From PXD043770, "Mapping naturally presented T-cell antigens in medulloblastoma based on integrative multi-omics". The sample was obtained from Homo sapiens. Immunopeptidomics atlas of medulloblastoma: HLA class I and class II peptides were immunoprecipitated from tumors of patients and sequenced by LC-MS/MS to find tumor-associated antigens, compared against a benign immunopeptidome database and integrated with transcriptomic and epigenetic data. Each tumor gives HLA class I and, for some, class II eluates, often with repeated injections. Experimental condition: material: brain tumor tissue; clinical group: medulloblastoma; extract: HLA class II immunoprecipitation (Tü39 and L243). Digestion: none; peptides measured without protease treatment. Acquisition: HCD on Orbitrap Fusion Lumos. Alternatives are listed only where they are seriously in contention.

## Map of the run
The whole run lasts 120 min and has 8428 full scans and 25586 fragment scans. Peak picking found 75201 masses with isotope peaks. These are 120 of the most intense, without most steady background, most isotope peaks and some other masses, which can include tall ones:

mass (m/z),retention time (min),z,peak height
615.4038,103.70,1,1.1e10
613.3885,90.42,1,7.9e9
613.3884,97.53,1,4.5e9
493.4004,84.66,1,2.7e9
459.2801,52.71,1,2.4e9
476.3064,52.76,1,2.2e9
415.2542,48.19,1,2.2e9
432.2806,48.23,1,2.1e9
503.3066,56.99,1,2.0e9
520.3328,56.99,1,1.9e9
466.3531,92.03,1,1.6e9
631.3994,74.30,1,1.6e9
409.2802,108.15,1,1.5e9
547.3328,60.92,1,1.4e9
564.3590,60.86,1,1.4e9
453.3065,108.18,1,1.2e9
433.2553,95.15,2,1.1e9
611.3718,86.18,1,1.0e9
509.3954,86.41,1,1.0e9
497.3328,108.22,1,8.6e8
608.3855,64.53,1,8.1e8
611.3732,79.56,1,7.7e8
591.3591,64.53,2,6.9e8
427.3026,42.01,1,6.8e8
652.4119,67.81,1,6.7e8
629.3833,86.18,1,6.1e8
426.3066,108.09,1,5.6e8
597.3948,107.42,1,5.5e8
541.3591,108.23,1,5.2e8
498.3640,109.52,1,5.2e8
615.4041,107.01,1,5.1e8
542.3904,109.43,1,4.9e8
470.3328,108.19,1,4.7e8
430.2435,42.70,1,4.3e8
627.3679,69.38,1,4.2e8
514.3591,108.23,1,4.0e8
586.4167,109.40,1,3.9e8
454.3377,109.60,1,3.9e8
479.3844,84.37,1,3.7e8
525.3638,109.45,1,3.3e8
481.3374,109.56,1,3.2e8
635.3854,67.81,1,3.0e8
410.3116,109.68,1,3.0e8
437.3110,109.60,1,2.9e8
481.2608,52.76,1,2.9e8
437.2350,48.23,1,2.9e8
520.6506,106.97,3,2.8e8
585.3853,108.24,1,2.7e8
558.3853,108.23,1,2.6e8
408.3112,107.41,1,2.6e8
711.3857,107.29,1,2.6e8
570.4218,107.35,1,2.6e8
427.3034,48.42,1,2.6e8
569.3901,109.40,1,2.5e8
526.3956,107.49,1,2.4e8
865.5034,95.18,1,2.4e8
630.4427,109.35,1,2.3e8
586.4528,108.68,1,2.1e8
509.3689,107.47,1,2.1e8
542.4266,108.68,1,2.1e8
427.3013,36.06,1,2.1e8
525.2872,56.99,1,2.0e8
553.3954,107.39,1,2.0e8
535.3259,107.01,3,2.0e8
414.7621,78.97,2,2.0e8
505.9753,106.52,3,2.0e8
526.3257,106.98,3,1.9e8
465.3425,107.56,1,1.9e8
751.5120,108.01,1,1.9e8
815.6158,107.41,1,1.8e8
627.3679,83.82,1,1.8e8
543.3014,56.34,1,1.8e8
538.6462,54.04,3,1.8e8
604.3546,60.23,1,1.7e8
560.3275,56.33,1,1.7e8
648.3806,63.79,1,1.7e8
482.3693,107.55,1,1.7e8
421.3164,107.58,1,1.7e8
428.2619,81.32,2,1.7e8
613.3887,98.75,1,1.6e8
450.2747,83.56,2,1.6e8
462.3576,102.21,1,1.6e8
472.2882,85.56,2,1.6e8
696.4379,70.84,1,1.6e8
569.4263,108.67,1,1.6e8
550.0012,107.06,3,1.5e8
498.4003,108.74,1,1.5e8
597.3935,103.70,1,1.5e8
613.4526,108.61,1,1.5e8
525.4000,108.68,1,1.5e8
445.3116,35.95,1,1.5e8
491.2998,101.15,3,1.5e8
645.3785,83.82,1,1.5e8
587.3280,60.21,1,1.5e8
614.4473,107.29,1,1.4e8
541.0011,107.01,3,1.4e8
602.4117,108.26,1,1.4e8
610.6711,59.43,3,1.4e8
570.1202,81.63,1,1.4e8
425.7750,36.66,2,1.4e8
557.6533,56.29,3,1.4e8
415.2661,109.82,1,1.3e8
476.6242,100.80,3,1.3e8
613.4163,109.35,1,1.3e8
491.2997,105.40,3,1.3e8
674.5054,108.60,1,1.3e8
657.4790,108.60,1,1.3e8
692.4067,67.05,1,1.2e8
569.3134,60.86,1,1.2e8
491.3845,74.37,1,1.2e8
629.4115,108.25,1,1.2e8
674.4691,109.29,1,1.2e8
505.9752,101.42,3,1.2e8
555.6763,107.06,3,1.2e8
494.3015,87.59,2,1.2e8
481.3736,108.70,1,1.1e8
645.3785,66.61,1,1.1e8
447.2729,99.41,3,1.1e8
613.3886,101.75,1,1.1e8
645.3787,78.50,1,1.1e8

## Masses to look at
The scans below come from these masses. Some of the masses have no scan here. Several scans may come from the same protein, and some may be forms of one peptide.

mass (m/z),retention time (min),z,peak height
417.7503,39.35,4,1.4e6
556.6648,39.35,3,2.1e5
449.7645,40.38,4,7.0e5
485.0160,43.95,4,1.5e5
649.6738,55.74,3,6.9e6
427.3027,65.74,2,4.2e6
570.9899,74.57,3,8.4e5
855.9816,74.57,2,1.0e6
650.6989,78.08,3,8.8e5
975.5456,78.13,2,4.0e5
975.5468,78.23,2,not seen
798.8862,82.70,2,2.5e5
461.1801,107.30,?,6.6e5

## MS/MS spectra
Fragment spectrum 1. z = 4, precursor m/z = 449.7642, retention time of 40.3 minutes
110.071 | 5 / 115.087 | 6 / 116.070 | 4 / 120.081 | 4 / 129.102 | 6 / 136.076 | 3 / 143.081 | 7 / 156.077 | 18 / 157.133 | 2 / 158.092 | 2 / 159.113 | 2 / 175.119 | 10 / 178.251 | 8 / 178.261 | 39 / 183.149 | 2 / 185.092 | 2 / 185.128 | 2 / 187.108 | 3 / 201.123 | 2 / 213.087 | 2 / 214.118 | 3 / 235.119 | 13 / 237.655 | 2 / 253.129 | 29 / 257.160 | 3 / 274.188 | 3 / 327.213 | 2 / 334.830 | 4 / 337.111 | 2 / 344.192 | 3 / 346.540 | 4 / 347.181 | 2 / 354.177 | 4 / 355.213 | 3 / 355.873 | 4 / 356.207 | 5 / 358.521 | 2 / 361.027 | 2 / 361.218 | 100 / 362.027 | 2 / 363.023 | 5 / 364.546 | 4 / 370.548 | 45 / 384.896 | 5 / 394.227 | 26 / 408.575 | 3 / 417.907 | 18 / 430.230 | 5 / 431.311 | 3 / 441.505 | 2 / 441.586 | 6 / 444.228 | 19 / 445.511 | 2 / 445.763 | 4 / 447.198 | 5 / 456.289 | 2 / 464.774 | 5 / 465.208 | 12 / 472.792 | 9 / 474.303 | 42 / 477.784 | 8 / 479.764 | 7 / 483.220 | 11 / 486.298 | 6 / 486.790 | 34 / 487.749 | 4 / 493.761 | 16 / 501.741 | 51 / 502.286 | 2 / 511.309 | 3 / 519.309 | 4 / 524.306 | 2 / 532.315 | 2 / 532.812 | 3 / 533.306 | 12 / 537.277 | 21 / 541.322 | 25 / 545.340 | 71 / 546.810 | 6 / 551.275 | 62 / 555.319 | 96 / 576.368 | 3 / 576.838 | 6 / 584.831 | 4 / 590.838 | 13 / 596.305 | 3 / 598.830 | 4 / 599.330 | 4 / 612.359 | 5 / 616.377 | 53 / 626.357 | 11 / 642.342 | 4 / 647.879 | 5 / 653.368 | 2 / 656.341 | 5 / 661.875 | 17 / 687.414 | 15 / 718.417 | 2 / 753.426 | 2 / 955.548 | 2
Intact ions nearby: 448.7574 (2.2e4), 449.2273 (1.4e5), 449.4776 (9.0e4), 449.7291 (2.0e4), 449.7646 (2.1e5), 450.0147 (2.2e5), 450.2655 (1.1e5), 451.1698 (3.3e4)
Shortlist:
- QLRVRFATHAAALSVR: 0.99
Protein: Splicing factor, proline- and glutamine-rich (SFPQ, P23246)
Peak assignments:
  361.218 y3
  555.319 b9^2+
  545.340 y5
  616.377 y6
  370.548 b9^3+
  474.303 y4
  486.790 b8^2+
  394.227 b10^3+
  417.907 b11^3+
  661.875 b12^2+
  687.414 y7
  590.838 b10^2+
  626.357 b11^2+
  175.119 y1
  477.784 b8-18^2+
  143.081 internal AA
  115.087 internal AA-28
  441.586 b12^3+
  546.810 b9-17^2+
  110.071 imm. H
  120.081 imm. F
  445.763 p-17^4+ 13C
  274.188 y2
  344.192 y3-17
  187.108 internal SV
  257.160 y2-17
  214.118 internal AAA
  157.133 internal AL-28
  445.511 p-17^4+
  159.113 internal SV-28
  955.548 b8-17
  158.092 y1-17
  327.213 b5^2+
  753.426 b14-17^2+
  237.655 y4^2+
  201.123 internal LS
  718.417 b13^2+
  185.128 internal AL
  653.368 b12-17^2+
  456.289 y4-18

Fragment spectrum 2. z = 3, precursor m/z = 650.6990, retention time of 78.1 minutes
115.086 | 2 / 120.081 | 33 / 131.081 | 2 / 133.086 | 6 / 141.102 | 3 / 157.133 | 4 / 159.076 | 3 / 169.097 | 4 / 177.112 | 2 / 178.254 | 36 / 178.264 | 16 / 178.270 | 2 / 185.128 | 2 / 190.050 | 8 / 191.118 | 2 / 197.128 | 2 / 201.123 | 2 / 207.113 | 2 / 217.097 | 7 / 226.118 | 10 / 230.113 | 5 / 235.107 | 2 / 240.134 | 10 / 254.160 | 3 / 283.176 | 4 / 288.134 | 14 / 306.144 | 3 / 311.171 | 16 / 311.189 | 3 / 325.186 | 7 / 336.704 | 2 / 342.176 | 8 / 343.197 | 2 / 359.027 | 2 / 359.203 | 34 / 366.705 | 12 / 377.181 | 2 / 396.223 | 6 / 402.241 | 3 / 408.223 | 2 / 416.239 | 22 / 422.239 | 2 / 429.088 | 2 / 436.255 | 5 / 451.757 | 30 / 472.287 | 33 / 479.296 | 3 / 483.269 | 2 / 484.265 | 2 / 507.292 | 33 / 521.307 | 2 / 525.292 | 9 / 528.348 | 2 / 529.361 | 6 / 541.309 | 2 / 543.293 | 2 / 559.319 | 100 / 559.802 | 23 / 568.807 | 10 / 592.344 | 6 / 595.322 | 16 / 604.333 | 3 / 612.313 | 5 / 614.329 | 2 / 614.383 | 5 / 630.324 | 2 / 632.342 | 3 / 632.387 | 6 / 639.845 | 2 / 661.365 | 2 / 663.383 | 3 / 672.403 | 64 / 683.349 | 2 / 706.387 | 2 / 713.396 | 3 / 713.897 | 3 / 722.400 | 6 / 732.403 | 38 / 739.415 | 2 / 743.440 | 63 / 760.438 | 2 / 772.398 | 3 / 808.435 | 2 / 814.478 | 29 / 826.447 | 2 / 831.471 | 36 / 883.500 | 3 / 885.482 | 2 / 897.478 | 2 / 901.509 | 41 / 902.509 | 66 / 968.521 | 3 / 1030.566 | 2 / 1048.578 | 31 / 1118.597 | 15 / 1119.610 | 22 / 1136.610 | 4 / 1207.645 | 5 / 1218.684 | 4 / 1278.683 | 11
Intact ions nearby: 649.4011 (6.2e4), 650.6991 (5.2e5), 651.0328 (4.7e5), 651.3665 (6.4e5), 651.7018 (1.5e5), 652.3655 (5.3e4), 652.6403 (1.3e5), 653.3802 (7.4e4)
Shortlist:
- APAAPVPQVAFSAALSLPRS: 0.98
Protein: EMILIN-1 (EMILIN1, Q9Y6C2)
Peak assignments:
  559.319 y5
  902.509 b10
  672.403 y6
  743.440 y7
  901.509 y9
  732.403 b8
  831.471 b9
  359.203 y3
  507.292 b6
  472.287 y4
  120.081 imm. F
  1048.578 y10
  814.478 y8
  1119.610 y11
  311.171 b4
  1118.597 b12-18
  288.134 internal AFS-18
  1278.683 b14
  226.118 internal PQ
  240.134 b3
  342.176 y3-17
  325.186 internal VPQ
  217.097 internal FS-18
  396.223 internal PQVA
  722.400 y14^2+
  592.344 internal PVPQVA
  1207.645 b13
  436.255 internal PAAPV
  230.113 internal SAA
  1218.684 y12
  169.097 b2
  283.176 a4
  1136.610 b12
  157.133 internal AL-28
  306.144 internal AFS
  883.500 y9-18
  479.296 a6
  713.897 y14-18^2+ 13C
  141.102 a2
  254.160 internal PR
  159.076 internal SA
  713.396 y14-18^2+
  543.293 internal PQVAF
  630.324 internal PQVAFS
  521.307 internal PVPQV
  235.107 internal FS
  408.223 b5
  377.181 internal AFSA
  201.123 internal LS
  336.704 y6^2+
  131.081 internal SA-28
  885.482 b10-17
  343.197 internal SAAL
  1030.566 y10-18
  207.113 internal FS-28
  422.239 internal PVPQ
  197.128 internal PV
  541.309 y5-18
  185.128 internal AL

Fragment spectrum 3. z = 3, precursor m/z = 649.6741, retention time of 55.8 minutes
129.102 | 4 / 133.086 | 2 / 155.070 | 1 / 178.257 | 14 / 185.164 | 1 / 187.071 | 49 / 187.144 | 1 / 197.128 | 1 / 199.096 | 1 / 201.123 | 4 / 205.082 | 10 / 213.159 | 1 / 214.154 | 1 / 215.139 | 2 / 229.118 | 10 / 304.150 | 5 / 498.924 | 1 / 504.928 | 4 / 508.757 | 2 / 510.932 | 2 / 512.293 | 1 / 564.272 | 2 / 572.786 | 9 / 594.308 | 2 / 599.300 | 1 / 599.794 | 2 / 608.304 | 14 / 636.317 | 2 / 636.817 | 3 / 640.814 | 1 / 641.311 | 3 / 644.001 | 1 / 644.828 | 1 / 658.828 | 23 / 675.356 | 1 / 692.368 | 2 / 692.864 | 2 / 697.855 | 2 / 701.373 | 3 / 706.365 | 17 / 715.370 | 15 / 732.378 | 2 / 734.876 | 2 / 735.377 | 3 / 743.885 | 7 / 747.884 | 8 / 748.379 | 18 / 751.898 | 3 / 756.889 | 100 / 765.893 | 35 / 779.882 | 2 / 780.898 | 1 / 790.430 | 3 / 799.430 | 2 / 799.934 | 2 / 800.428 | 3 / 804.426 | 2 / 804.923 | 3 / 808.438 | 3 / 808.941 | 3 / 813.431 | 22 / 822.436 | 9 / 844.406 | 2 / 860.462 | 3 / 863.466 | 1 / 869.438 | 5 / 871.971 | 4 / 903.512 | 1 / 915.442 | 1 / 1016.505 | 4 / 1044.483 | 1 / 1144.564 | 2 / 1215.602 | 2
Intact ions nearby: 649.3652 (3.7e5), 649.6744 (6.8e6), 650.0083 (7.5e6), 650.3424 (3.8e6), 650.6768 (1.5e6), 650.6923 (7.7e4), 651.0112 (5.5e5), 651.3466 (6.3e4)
Shortlist: no confident match

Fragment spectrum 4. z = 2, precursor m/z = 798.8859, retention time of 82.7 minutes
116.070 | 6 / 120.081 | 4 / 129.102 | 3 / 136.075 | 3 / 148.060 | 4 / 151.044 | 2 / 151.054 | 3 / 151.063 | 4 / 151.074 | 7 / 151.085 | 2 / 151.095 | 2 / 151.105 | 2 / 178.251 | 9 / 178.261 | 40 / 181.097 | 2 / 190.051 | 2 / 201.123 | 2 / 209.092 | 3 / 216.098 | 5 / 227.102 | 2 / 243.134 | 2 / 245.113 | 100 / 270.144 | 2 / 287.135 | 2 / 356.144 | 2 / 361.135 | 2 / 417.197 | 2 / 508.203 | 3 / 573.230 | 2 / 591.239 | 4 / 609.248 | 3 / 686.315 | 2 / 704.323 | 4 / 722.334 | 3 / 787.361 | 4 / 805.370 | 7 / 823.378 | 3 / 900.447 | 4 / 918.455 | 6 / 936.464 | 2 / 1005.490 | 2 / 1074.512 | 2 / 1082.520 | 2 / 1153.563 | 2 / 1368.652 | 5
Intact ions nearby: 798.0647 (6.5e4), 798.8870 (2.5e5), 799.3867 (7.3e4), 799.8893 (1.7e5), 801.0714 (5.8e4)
Shortlist:
- SGTDFTLTISSLEPE: 0.99
Protein: Immunoglobulin kappa variable 3-11 (IGKV3-11, P04433)
Peak assignments:
  245.113 y2
  805.370 b8-18
  918.455 b9-18
  704.323 b7-18
  148.060 y1
  120.081 imm. F
  591.239 b6-18
  609.248 b6
  823.378 b8
  722.334 b7
  508.203 b5
  201.123 internal IS
  417.197 internal SSLE
  361.135 b4
  936.464 b9
  356.144 y3-18
  243.134 internal LE
  1005.490 b10-18
  227.102 y2-18

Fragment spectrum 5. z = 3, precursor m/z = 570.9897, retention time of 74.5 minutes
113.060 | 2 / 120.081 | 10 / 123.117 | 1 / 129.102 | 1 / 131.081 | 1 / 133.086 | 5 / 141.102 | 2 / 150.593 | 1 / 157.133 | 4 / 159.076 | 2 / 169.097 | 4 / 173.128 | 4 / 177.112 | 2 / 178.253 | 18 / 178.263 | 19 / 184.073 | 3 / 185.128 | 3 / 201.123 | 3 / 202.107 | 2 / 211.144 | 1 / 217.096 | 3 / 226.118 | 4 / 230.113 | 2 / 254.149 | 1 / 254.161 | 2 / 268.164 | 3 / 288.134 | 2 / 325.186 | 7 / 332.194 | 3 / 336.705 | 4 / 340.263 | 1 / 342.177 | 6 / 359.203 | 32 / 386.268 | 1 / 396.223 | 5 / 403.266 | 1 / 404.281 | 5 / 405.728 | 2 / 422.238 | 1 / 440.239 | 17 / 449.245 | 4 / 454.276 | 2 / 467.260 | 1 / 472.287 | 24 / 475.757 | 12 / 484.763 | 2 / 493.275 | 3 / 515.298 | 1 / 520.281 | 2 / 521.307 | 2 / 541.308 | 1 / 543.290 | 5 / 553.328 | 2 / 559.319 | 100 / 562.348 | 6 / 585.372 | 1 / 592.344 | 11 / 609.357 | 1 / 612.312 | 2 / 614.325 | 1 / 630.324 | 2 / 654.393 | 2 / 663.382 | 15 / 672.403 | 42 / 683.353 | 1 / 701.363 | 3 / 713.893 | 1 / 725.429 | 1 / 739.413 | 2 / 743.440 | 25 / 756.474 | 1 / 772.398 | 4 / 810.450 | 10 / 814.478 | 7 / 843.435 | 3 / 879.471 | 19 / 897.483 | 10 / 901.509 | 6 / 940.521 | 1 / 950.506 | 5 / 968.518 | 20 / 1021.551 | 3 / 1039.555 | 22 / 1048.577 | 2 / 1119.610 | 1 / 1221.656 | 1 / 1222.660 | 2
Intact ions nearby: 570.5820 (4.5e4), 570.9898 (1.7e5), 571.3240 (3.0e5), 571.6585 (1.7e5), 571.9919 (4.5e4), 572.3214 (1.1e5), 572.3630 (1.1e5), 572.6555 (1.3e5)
Relative to scan 2, this peptide measures about 239.13 Da lighter. Recurring here: that scan's y5, y6, y6^2+, y7, y8, y9, y10 and y11. Moved by the same mass: that scan's b6 to 268.164 (b3 here), b8 to 493.275 (b5 here), b9 to 592.344 (b6 here), b10 to 663.382 (b7 here), b12 to 897.483 (b9 here).
Shortlist:
- APVPQVAFSAALSLPRS: 0.98
Protein: EMILIN-1 (EMILIN1, Q9Y6C2)
Peak assignments:
  559.319 y5
  672.403 y6
  359.203 y3
  743.440 y7
  472.287 y4
  1039.555 b11
  968.518 b10
  879.471 b9-18
  663.382 b7
  592.344 b6
  120.081 imm. F
  897.483 b9
  810.450 b8
  325.186 internal VPQ
  814.478 y8
  342.177 y3-17
  901.509 y9
  396.223 internal PQVA
  543.290 internal PQVAF
  950.506 b10-18
  157.133 internal AL-28
  226.118 internal PQ
  169.097 b2
  336.705 y6^2+
  173.128 internal LS-28
  493.275 b5
  185.128 internal AL
  201.123 internal LS
  268.164 b3
  1021.551 b11-18
  630.324 internal PQVAFS
  254.161 internal PR
  454.276 y4-18
  654.393 y6-18
  141.102 a2
  1048.577 y10
  521.307 internal PVPQV
  159.076 internal SA
  230.113 internal SAA
  422.238 internal PVPQ
  1119.610 y11
  725.429 y7-18
  541.308 y5-18
  940.521 a10
  131.081 internal SA-28
  1221.656 b13-18
  211.144 internal LP
  713.893 y14-17^2+

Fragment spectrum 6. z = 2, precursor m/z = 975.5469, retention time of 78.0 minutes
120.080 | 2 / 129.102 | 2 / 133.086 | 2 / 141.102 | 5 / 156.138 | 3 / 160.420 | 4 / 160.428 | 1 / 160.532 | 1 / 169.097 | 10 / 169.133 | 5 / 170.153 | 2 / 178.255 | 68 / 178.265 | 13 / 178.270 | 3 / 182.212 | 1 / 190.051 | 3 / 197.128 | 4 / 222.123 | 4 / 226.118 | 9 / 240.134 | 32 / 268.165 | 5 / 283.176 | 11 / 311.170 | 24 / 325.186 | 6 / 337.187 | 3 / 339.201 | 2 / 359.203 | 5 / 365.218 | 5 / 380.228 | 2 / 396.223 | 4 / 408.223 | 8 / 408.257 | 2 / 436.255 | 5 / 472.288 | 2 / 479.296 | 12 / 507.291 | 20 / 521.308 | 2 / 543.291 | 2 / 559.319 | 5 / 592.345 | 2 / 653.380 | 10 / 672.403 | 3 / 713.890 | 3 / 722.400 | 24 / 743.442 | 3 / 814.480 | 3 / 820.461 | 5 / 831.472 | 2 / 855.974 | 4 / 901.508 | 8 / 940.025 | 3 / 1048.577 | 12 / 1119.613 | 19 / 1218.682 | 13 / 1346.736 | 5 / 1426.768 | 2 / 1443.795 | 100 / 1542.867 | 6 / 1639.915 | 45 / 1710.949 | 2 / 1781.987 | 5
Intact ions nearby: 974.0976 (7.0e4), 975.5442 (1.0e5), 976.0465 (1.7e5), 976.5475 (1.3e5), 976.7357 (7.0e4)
The same neutral mass as scan 2, at another charge and at about the same time. Recurring here: that scan's y6, y7, y8, y9, y10, y11, y12 and y14^2+.
Shortlist:
- APAAPVPQVAFSAALSLPRS: 0.99
Protein: EMILIN-1 (EMILIN1, Q9Y6C2)
Peak assignments:
  1443.795 y14
  1639.915 y16
  240.134 b3
  311.170 b4
  722.400 y14^2+
  507.291 b6
  1119.613 y11
  1218.682 y12
  479.296 a6
  1048.577 y10
  283.176 a4
  169.097 b2
  226.118 internal PQ
  901.508 y9
  408.223 b5
  1542.867 y15
  325.186 internal VPQ
  169.133 internal PV-28
  365.218 internal APVP
  1781.987 y18
  141.102 a2
  436.255 internal PAAPV
  359.203 y3
  559.319 y5
  268.165 internal APV
  820.461 y16^2+
  1346.736 y13
  396.223 internal PQVA
  855.974 y17^2+
  222.123 b3-18
  197.128 internal PV
  940.025 y19^2+
  672.403 y6
  814.480 y8
  743.442 y7
  713.890 y14-17^2+
  337.187 internal PAAP
  831.472 b9
  472.288 y4
  1710.949 y17
  1426.768 y14-17
  543.291 internal PQVAF
  339.201 internal AAPV
  521.308 internal PVPQV
  380.228 a5
  120.080 imm. F
  592.345 internal PVPQVA

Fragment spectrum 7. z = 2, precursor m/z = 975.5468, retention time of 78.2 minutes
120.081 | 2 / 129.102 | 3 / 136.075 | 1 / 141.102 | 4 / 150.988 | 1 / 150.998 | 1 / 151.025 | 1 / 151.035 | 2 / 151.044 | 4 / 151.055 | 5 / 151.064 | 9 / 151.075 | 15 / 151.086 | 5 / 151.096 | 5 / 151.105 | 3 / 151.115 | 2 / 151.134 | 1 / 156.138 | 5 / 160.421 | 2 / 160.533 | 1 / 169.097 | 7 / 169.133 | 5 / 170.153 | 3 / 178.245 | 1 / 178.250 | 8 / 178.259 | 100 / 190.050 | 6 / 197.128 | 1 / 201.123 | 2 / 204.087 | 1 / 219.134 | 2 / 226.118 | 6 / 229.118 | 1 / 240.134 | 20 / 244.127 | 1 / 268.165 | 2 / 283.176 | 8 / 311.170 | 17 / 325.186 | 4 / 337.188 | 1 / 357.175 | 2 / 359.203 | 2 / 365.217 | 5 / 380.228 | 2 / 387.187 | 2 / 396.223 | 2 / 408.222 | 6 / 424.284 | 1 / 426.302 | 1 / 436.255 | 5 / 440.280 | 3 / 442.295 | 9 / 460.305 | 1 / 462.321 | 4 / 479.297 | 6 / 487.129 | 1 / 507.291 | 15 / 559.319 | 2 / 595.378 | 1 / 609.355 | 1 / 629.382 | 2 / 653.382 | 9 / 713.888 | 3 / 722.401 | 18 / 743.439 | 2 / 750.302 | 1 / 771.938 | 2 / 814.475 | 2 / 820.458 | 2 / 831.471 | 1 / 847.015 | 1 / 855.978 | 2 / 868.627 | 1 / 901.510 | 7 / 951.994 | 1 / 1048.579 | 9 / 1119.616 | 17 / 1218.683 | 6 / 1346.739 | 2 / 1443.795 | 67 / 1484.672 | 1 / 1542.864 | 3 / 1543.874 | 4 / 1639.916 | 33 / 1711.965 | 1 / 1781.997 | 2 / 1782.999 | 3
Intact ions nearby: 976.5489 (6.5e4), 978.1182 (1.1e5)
The same precursor as scan 6 and at about the same time. Shared peaks include scan 6's y13, y14, y14^2+, y15, y16, y16^2+, y17^2+ and y18.
Shortlist:
- APAAPVPQVAFSAALSLPRS: 0.99
Protein: EMILIN-1 (EMILIN1, Q9Y6C2)
Peak assignments:
  1443.795 y14
  1639.916 y16
  240.134 b3
  722.401 y14^2+
  311.170 b4
  1119.616 y11
  507.291 b6
  1048.579 y10
  283.176 a4
  169.097 b2
  901.510 y9
  1218.683 y12
  226.118 internal PQ
  408.222 b5
  479.297 a6
  151.086 b2-18
  169.133 internal PV-28
  436.255 internal PAAPV
  365.217 internal APVP
  1543.874 y15 13C
  325.186 internal VPQ
  141.102 a2
  1542.864 y15
  713.888 y14-17^2+
  1782.999 y18 13C
  743.439 y7
  396.223 internal PQVA
  201.123 internal LS
  855.978 y17^2+
  814.475 y8
  359.203 y3
  820.458 y16^2+
  268.165 internal APV
  559.319 y5
  1781.997 y18
  1346.739 y13
  771.938 y15^2+
  120.081 imm. F
  380.228 a5
  831.471 b9
  197.128 internal PV
  337.188 internal PAAP

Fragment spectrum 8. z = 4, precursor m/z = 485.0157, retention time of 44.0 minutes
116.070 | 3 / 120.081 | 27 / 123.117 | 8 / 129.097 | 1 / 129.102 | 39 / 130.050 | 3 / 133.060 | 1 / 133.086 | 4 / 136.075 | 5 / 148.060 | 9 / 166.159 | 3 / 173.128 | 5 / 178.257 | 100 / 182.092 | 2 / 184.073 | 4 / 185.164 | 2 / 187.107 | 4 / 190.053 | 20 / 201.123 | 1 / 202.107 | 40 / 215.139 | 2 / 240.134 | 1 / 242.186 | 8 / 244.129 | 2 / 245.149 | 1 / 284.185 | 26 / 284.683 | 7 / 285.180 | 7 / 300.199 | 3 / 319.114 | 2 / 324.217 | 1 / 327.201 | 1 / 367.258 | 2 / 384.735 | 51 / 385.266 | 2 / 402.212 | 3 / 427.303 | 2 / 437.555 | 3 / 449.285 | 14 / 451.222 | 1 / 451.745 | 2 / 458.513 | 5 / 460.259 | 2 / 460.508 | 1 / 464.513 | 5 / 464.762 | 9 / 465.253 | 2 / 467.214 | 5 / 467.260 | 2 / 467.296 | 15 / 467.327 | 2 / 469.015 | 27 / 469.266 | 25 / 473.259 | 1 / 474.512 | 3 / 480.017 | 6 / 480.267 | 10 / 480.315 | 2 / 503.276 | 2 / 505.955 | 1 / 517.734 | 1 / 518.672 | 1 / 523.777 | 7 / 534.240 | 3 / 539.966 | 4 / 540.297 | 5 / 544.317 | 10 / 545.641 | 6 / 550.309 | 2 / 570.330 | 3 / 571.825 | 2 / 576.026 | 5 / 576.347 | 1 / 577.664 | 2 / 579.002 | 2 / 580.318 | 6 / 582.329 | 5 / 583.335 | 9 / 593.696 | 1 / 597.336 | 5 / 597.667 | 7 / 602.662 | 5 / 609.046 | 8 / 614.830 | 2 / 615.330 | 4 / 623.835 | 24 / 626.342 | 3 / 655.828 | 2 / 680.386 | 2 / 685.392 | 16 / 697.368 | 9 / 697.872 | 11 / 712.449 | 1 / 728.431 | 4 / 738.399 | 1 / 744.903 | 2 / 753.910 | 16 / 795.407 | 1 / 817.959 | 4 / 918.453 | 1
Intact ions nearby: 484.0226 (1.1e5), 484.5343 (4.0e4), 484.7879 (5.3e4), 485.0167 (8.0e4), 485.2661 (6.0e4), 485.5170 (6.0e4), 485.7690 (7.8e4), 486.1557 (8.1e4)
Shortlist:
- [Acetyl]-M[Oxidation]IKLFSLKQQKKEEE: 0.99
Protein: NEDD8-conjugating enzyme Ubc12 (UBE2M, P61081)
Peak assignments:
  120.081 imm. F
  469.015 p-64^4+
  469.266 p-64^4+ 13C
  623.835 y10^2+
  190.053 b1
  753.910 y12^2+
  697.872 y11^2+ 13C
  544.317 b4
  697.368 y11^2+
  583.335 y14^3+
  148.060 y1
  597.667 b14^3+ 13C
  523.777 y8^2+
  545.641 y13^3+
  580.318 y9^2+
  597.336 b14^3+
  817.959 y13^2+
  130.050 y1-18
  534.240 y4
  465.253 y11^3+
  614.830 y10-18^2+
  744.903 y12-18^2+
  480.315 b4-64
  918.453 y7

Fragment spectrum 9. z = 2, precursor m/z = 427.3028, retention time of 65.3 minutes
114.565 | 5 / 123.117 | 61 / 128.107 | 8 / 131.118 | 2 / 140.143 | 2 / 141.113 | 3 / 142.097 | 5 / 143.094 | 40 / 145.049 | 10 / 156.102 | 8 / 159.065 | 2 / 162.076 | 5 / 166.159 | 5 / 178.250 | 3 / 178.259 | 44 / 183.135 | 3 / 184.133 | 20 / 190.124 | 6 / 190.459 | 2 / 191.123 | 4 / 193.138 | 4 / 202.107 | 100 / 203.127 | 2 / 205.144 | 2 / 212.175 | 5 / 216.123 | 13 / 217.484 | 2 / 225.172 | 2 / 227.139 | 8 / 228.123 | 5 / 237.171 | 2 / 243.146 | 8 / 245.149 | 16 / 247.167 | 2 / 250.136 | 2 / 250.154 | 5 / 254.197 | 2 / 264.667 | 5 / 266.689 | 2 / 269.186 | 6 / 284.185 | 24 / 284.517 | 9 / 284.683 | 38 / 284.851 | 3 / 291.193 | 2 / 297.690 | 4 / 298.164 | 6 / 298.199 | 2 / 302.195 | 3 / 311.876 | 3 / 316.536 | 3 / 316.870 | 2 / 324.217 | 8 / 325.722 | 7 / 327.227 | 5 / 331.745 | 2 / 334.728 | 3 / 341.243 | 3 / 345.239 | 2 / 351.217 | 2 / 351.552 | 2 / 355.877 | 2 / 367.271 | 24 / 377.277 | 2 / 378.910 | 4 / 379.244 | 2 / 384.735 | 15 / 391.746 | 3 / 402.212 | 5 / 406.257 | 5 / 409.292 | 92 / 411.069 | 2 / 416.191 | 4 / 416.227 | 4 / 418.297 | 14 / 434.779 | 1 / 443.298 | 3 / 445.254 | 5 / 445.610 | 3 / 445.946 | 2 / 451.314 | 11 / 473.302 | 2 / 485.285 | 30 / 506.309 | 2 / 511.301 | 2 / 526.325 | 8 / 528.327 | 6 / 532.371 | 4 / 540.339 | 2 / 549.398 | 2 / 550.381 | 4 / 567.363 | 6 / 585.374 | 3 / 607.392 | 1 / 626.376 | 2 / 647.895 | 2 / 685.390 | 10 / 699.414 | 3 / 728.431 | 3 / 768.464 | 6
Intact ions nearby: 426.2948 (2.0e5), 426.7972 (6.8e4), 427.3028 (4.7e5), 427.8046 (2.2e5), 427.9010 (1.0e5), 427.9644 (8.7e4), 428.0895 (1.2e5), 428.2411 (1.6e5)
Shortlist: unassigned

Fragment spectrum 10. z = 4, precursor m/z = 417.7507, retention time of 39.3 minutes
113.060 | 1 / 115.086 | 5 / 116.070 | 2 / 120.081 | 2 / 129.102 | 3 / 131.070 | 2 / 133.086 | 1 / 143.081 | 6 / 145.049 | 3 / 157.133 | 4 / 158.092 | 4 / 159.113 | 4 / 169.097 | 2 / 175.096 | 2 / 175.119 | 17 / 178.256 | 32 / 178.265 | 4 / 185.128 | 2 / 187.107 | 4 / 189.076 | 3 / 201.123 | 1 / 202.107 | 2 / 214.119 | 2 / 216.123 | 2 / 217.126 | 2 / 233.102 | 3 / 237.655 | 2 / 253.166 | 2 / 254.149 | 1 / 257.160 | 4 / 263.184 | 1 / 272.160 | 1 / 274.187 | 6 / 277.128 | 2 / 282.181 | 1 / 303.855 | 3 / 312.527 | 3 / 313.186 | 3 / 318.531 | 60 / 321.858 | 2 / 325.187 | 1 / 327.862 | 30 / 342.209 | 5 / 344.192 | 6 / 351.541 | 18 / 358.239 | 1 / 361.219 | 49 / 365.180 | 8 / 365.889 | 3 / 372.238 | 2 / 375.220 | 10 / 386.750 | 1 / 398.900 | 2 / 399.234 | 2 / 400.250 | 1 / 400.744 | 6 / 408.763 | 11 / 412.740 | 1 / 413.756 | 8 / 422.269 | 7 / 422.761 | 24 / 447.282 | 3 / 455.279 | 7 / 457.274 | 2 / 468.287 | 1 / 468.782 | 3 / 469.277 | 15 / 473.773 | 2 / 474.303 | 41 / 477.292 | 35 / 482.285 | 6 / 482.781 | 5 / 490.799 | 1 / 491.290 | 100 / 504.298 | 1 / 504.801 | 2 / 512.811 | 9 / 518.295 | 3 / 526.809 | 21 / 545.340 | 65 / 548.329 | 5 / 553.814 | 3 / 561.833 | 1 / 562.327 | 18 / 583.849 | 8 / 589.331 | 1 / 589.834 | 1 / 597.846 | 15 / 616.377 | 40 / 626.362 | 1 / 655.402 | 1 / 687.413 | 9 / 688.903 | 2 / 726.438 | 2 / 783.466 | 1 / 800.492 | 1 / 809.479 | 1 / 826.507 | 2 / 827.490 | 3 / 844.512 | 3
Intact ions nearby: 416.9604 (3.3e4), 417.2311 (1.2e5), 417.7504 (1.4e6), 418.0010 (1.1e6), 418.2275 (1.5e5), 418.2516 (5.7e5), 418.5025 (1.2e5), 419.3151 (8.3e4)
Compared with scan 1, the neutral mass is about 128.05 Da lighter. Recurring here: that scan's y1, y2, y3, y4, y4^2+, y5, y6 and y7. Moved by the same mass, divided by the ion's charge: that scan's b5^2+ to 263.184 (b4^2+ here), b8^2+ to 422.761 (b7^2+ here), b9^2+ to 491.290 (b8^2+ here), b9^3+ to 327.862 (b8^3+ here), b10^2+ to 526.809 (b9^2+ here).
Shortlist:
- LRVRFATHAAALSVR: 0.99
Protein: Splicing factor, proline- and glutamine-rich (SFPQ, P23246)
Peak assignments:
  491.290 b8^2+
  545.340 y5
  361.219 y3
  474.303 y4
  616.377 y6
  327.862 b8^3+
  422.761 b7^2+
  526.809 b9^2+
  562.327 b10^2+
  351.541 b9^3+
  175.119 y1
  597.846 b11^2+
  375.220 b10^3+
  687.413 y7
  413.756 b7-18^2+
  344.192 y3-17
  482.285 b8-18^2+
  274.187 y2
  143.081 internal AA
  115.086 internal AA-28
  482.781 b8-17^2+
  159.113 internal SV-28
  257.160 y2-17
  158.092 y1-17
  157.133 internal AL-28
  187.107 internal SV
  827.490 b7-17
  518.295 b9-17^2+
  844.512 b7
  553.814 b10-17^2+
  399.234 b11^3+ 13C
  457.274 y4-17
  398.900 b11^3+
  120.081 imm. F
  826.507 b7-18
  185.128 internal AL
  214.119 internal AAA
  726.438 b6-17
  253.166 b2-17
  372.238 b6^2+
  169.097 internal SV-18
  688.903 b13-18^2+
  237.655 y4^2+
  263.184 b4^2+
  254.149 internal ALS-18
  272.160 internal ALS
  589.834 b11-17^2+ 13C
  201.123 internal LS
  412.740 y8^2+
  589.331 b11-17^2+
  655.402 b5-17

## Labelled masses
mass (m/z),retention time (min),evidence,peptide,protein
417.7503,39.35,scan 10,LRVRFATHAAALSVR,SFPQ
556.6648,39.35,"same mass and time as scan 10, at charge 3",LRVRFATHAAALSVR,SFPQ
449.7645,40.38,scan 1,QLRVRFATHAAALSVR,SFPQ
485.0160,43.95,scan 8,[Acetyl]-M[Oxidation]IKLFSLKQQKKEEE,UBE2M
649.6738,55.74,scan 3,unknown,-
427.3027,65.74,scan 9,unknown,-
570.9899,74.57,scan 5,APVPQVAFSAALSLPRS,EMILIN1
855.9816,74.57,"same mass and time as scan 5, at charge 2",APVPQVAFSAALSLPRS,EMILIN1
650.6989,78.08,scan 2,APAAPVPQVAFSAALSLPRS,EMILIN1
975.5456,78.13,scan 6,APAAPVPQVAFSAALSLPRS,EMILIN1
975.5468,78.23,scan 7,APAAPVPQVAFSAALSLPRS,EMILIN1
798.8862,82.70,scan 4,SGTDFTLTISSLEPE,IGKV3-11
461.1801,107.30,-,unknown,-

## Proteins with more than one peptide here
- Scans 1 and 10: 2 peptides of Splicing factor, proline- and glutamine-rich (SFPQ, P23246). These scans cover residues 361-376 of its 707 residues.
- Scans 2, 5, 6 and 7: 2 peptides of EMILIN-1 (EMILIN1, Q9Y6C2). These scans cover residues 863-882 of its 1016 residues.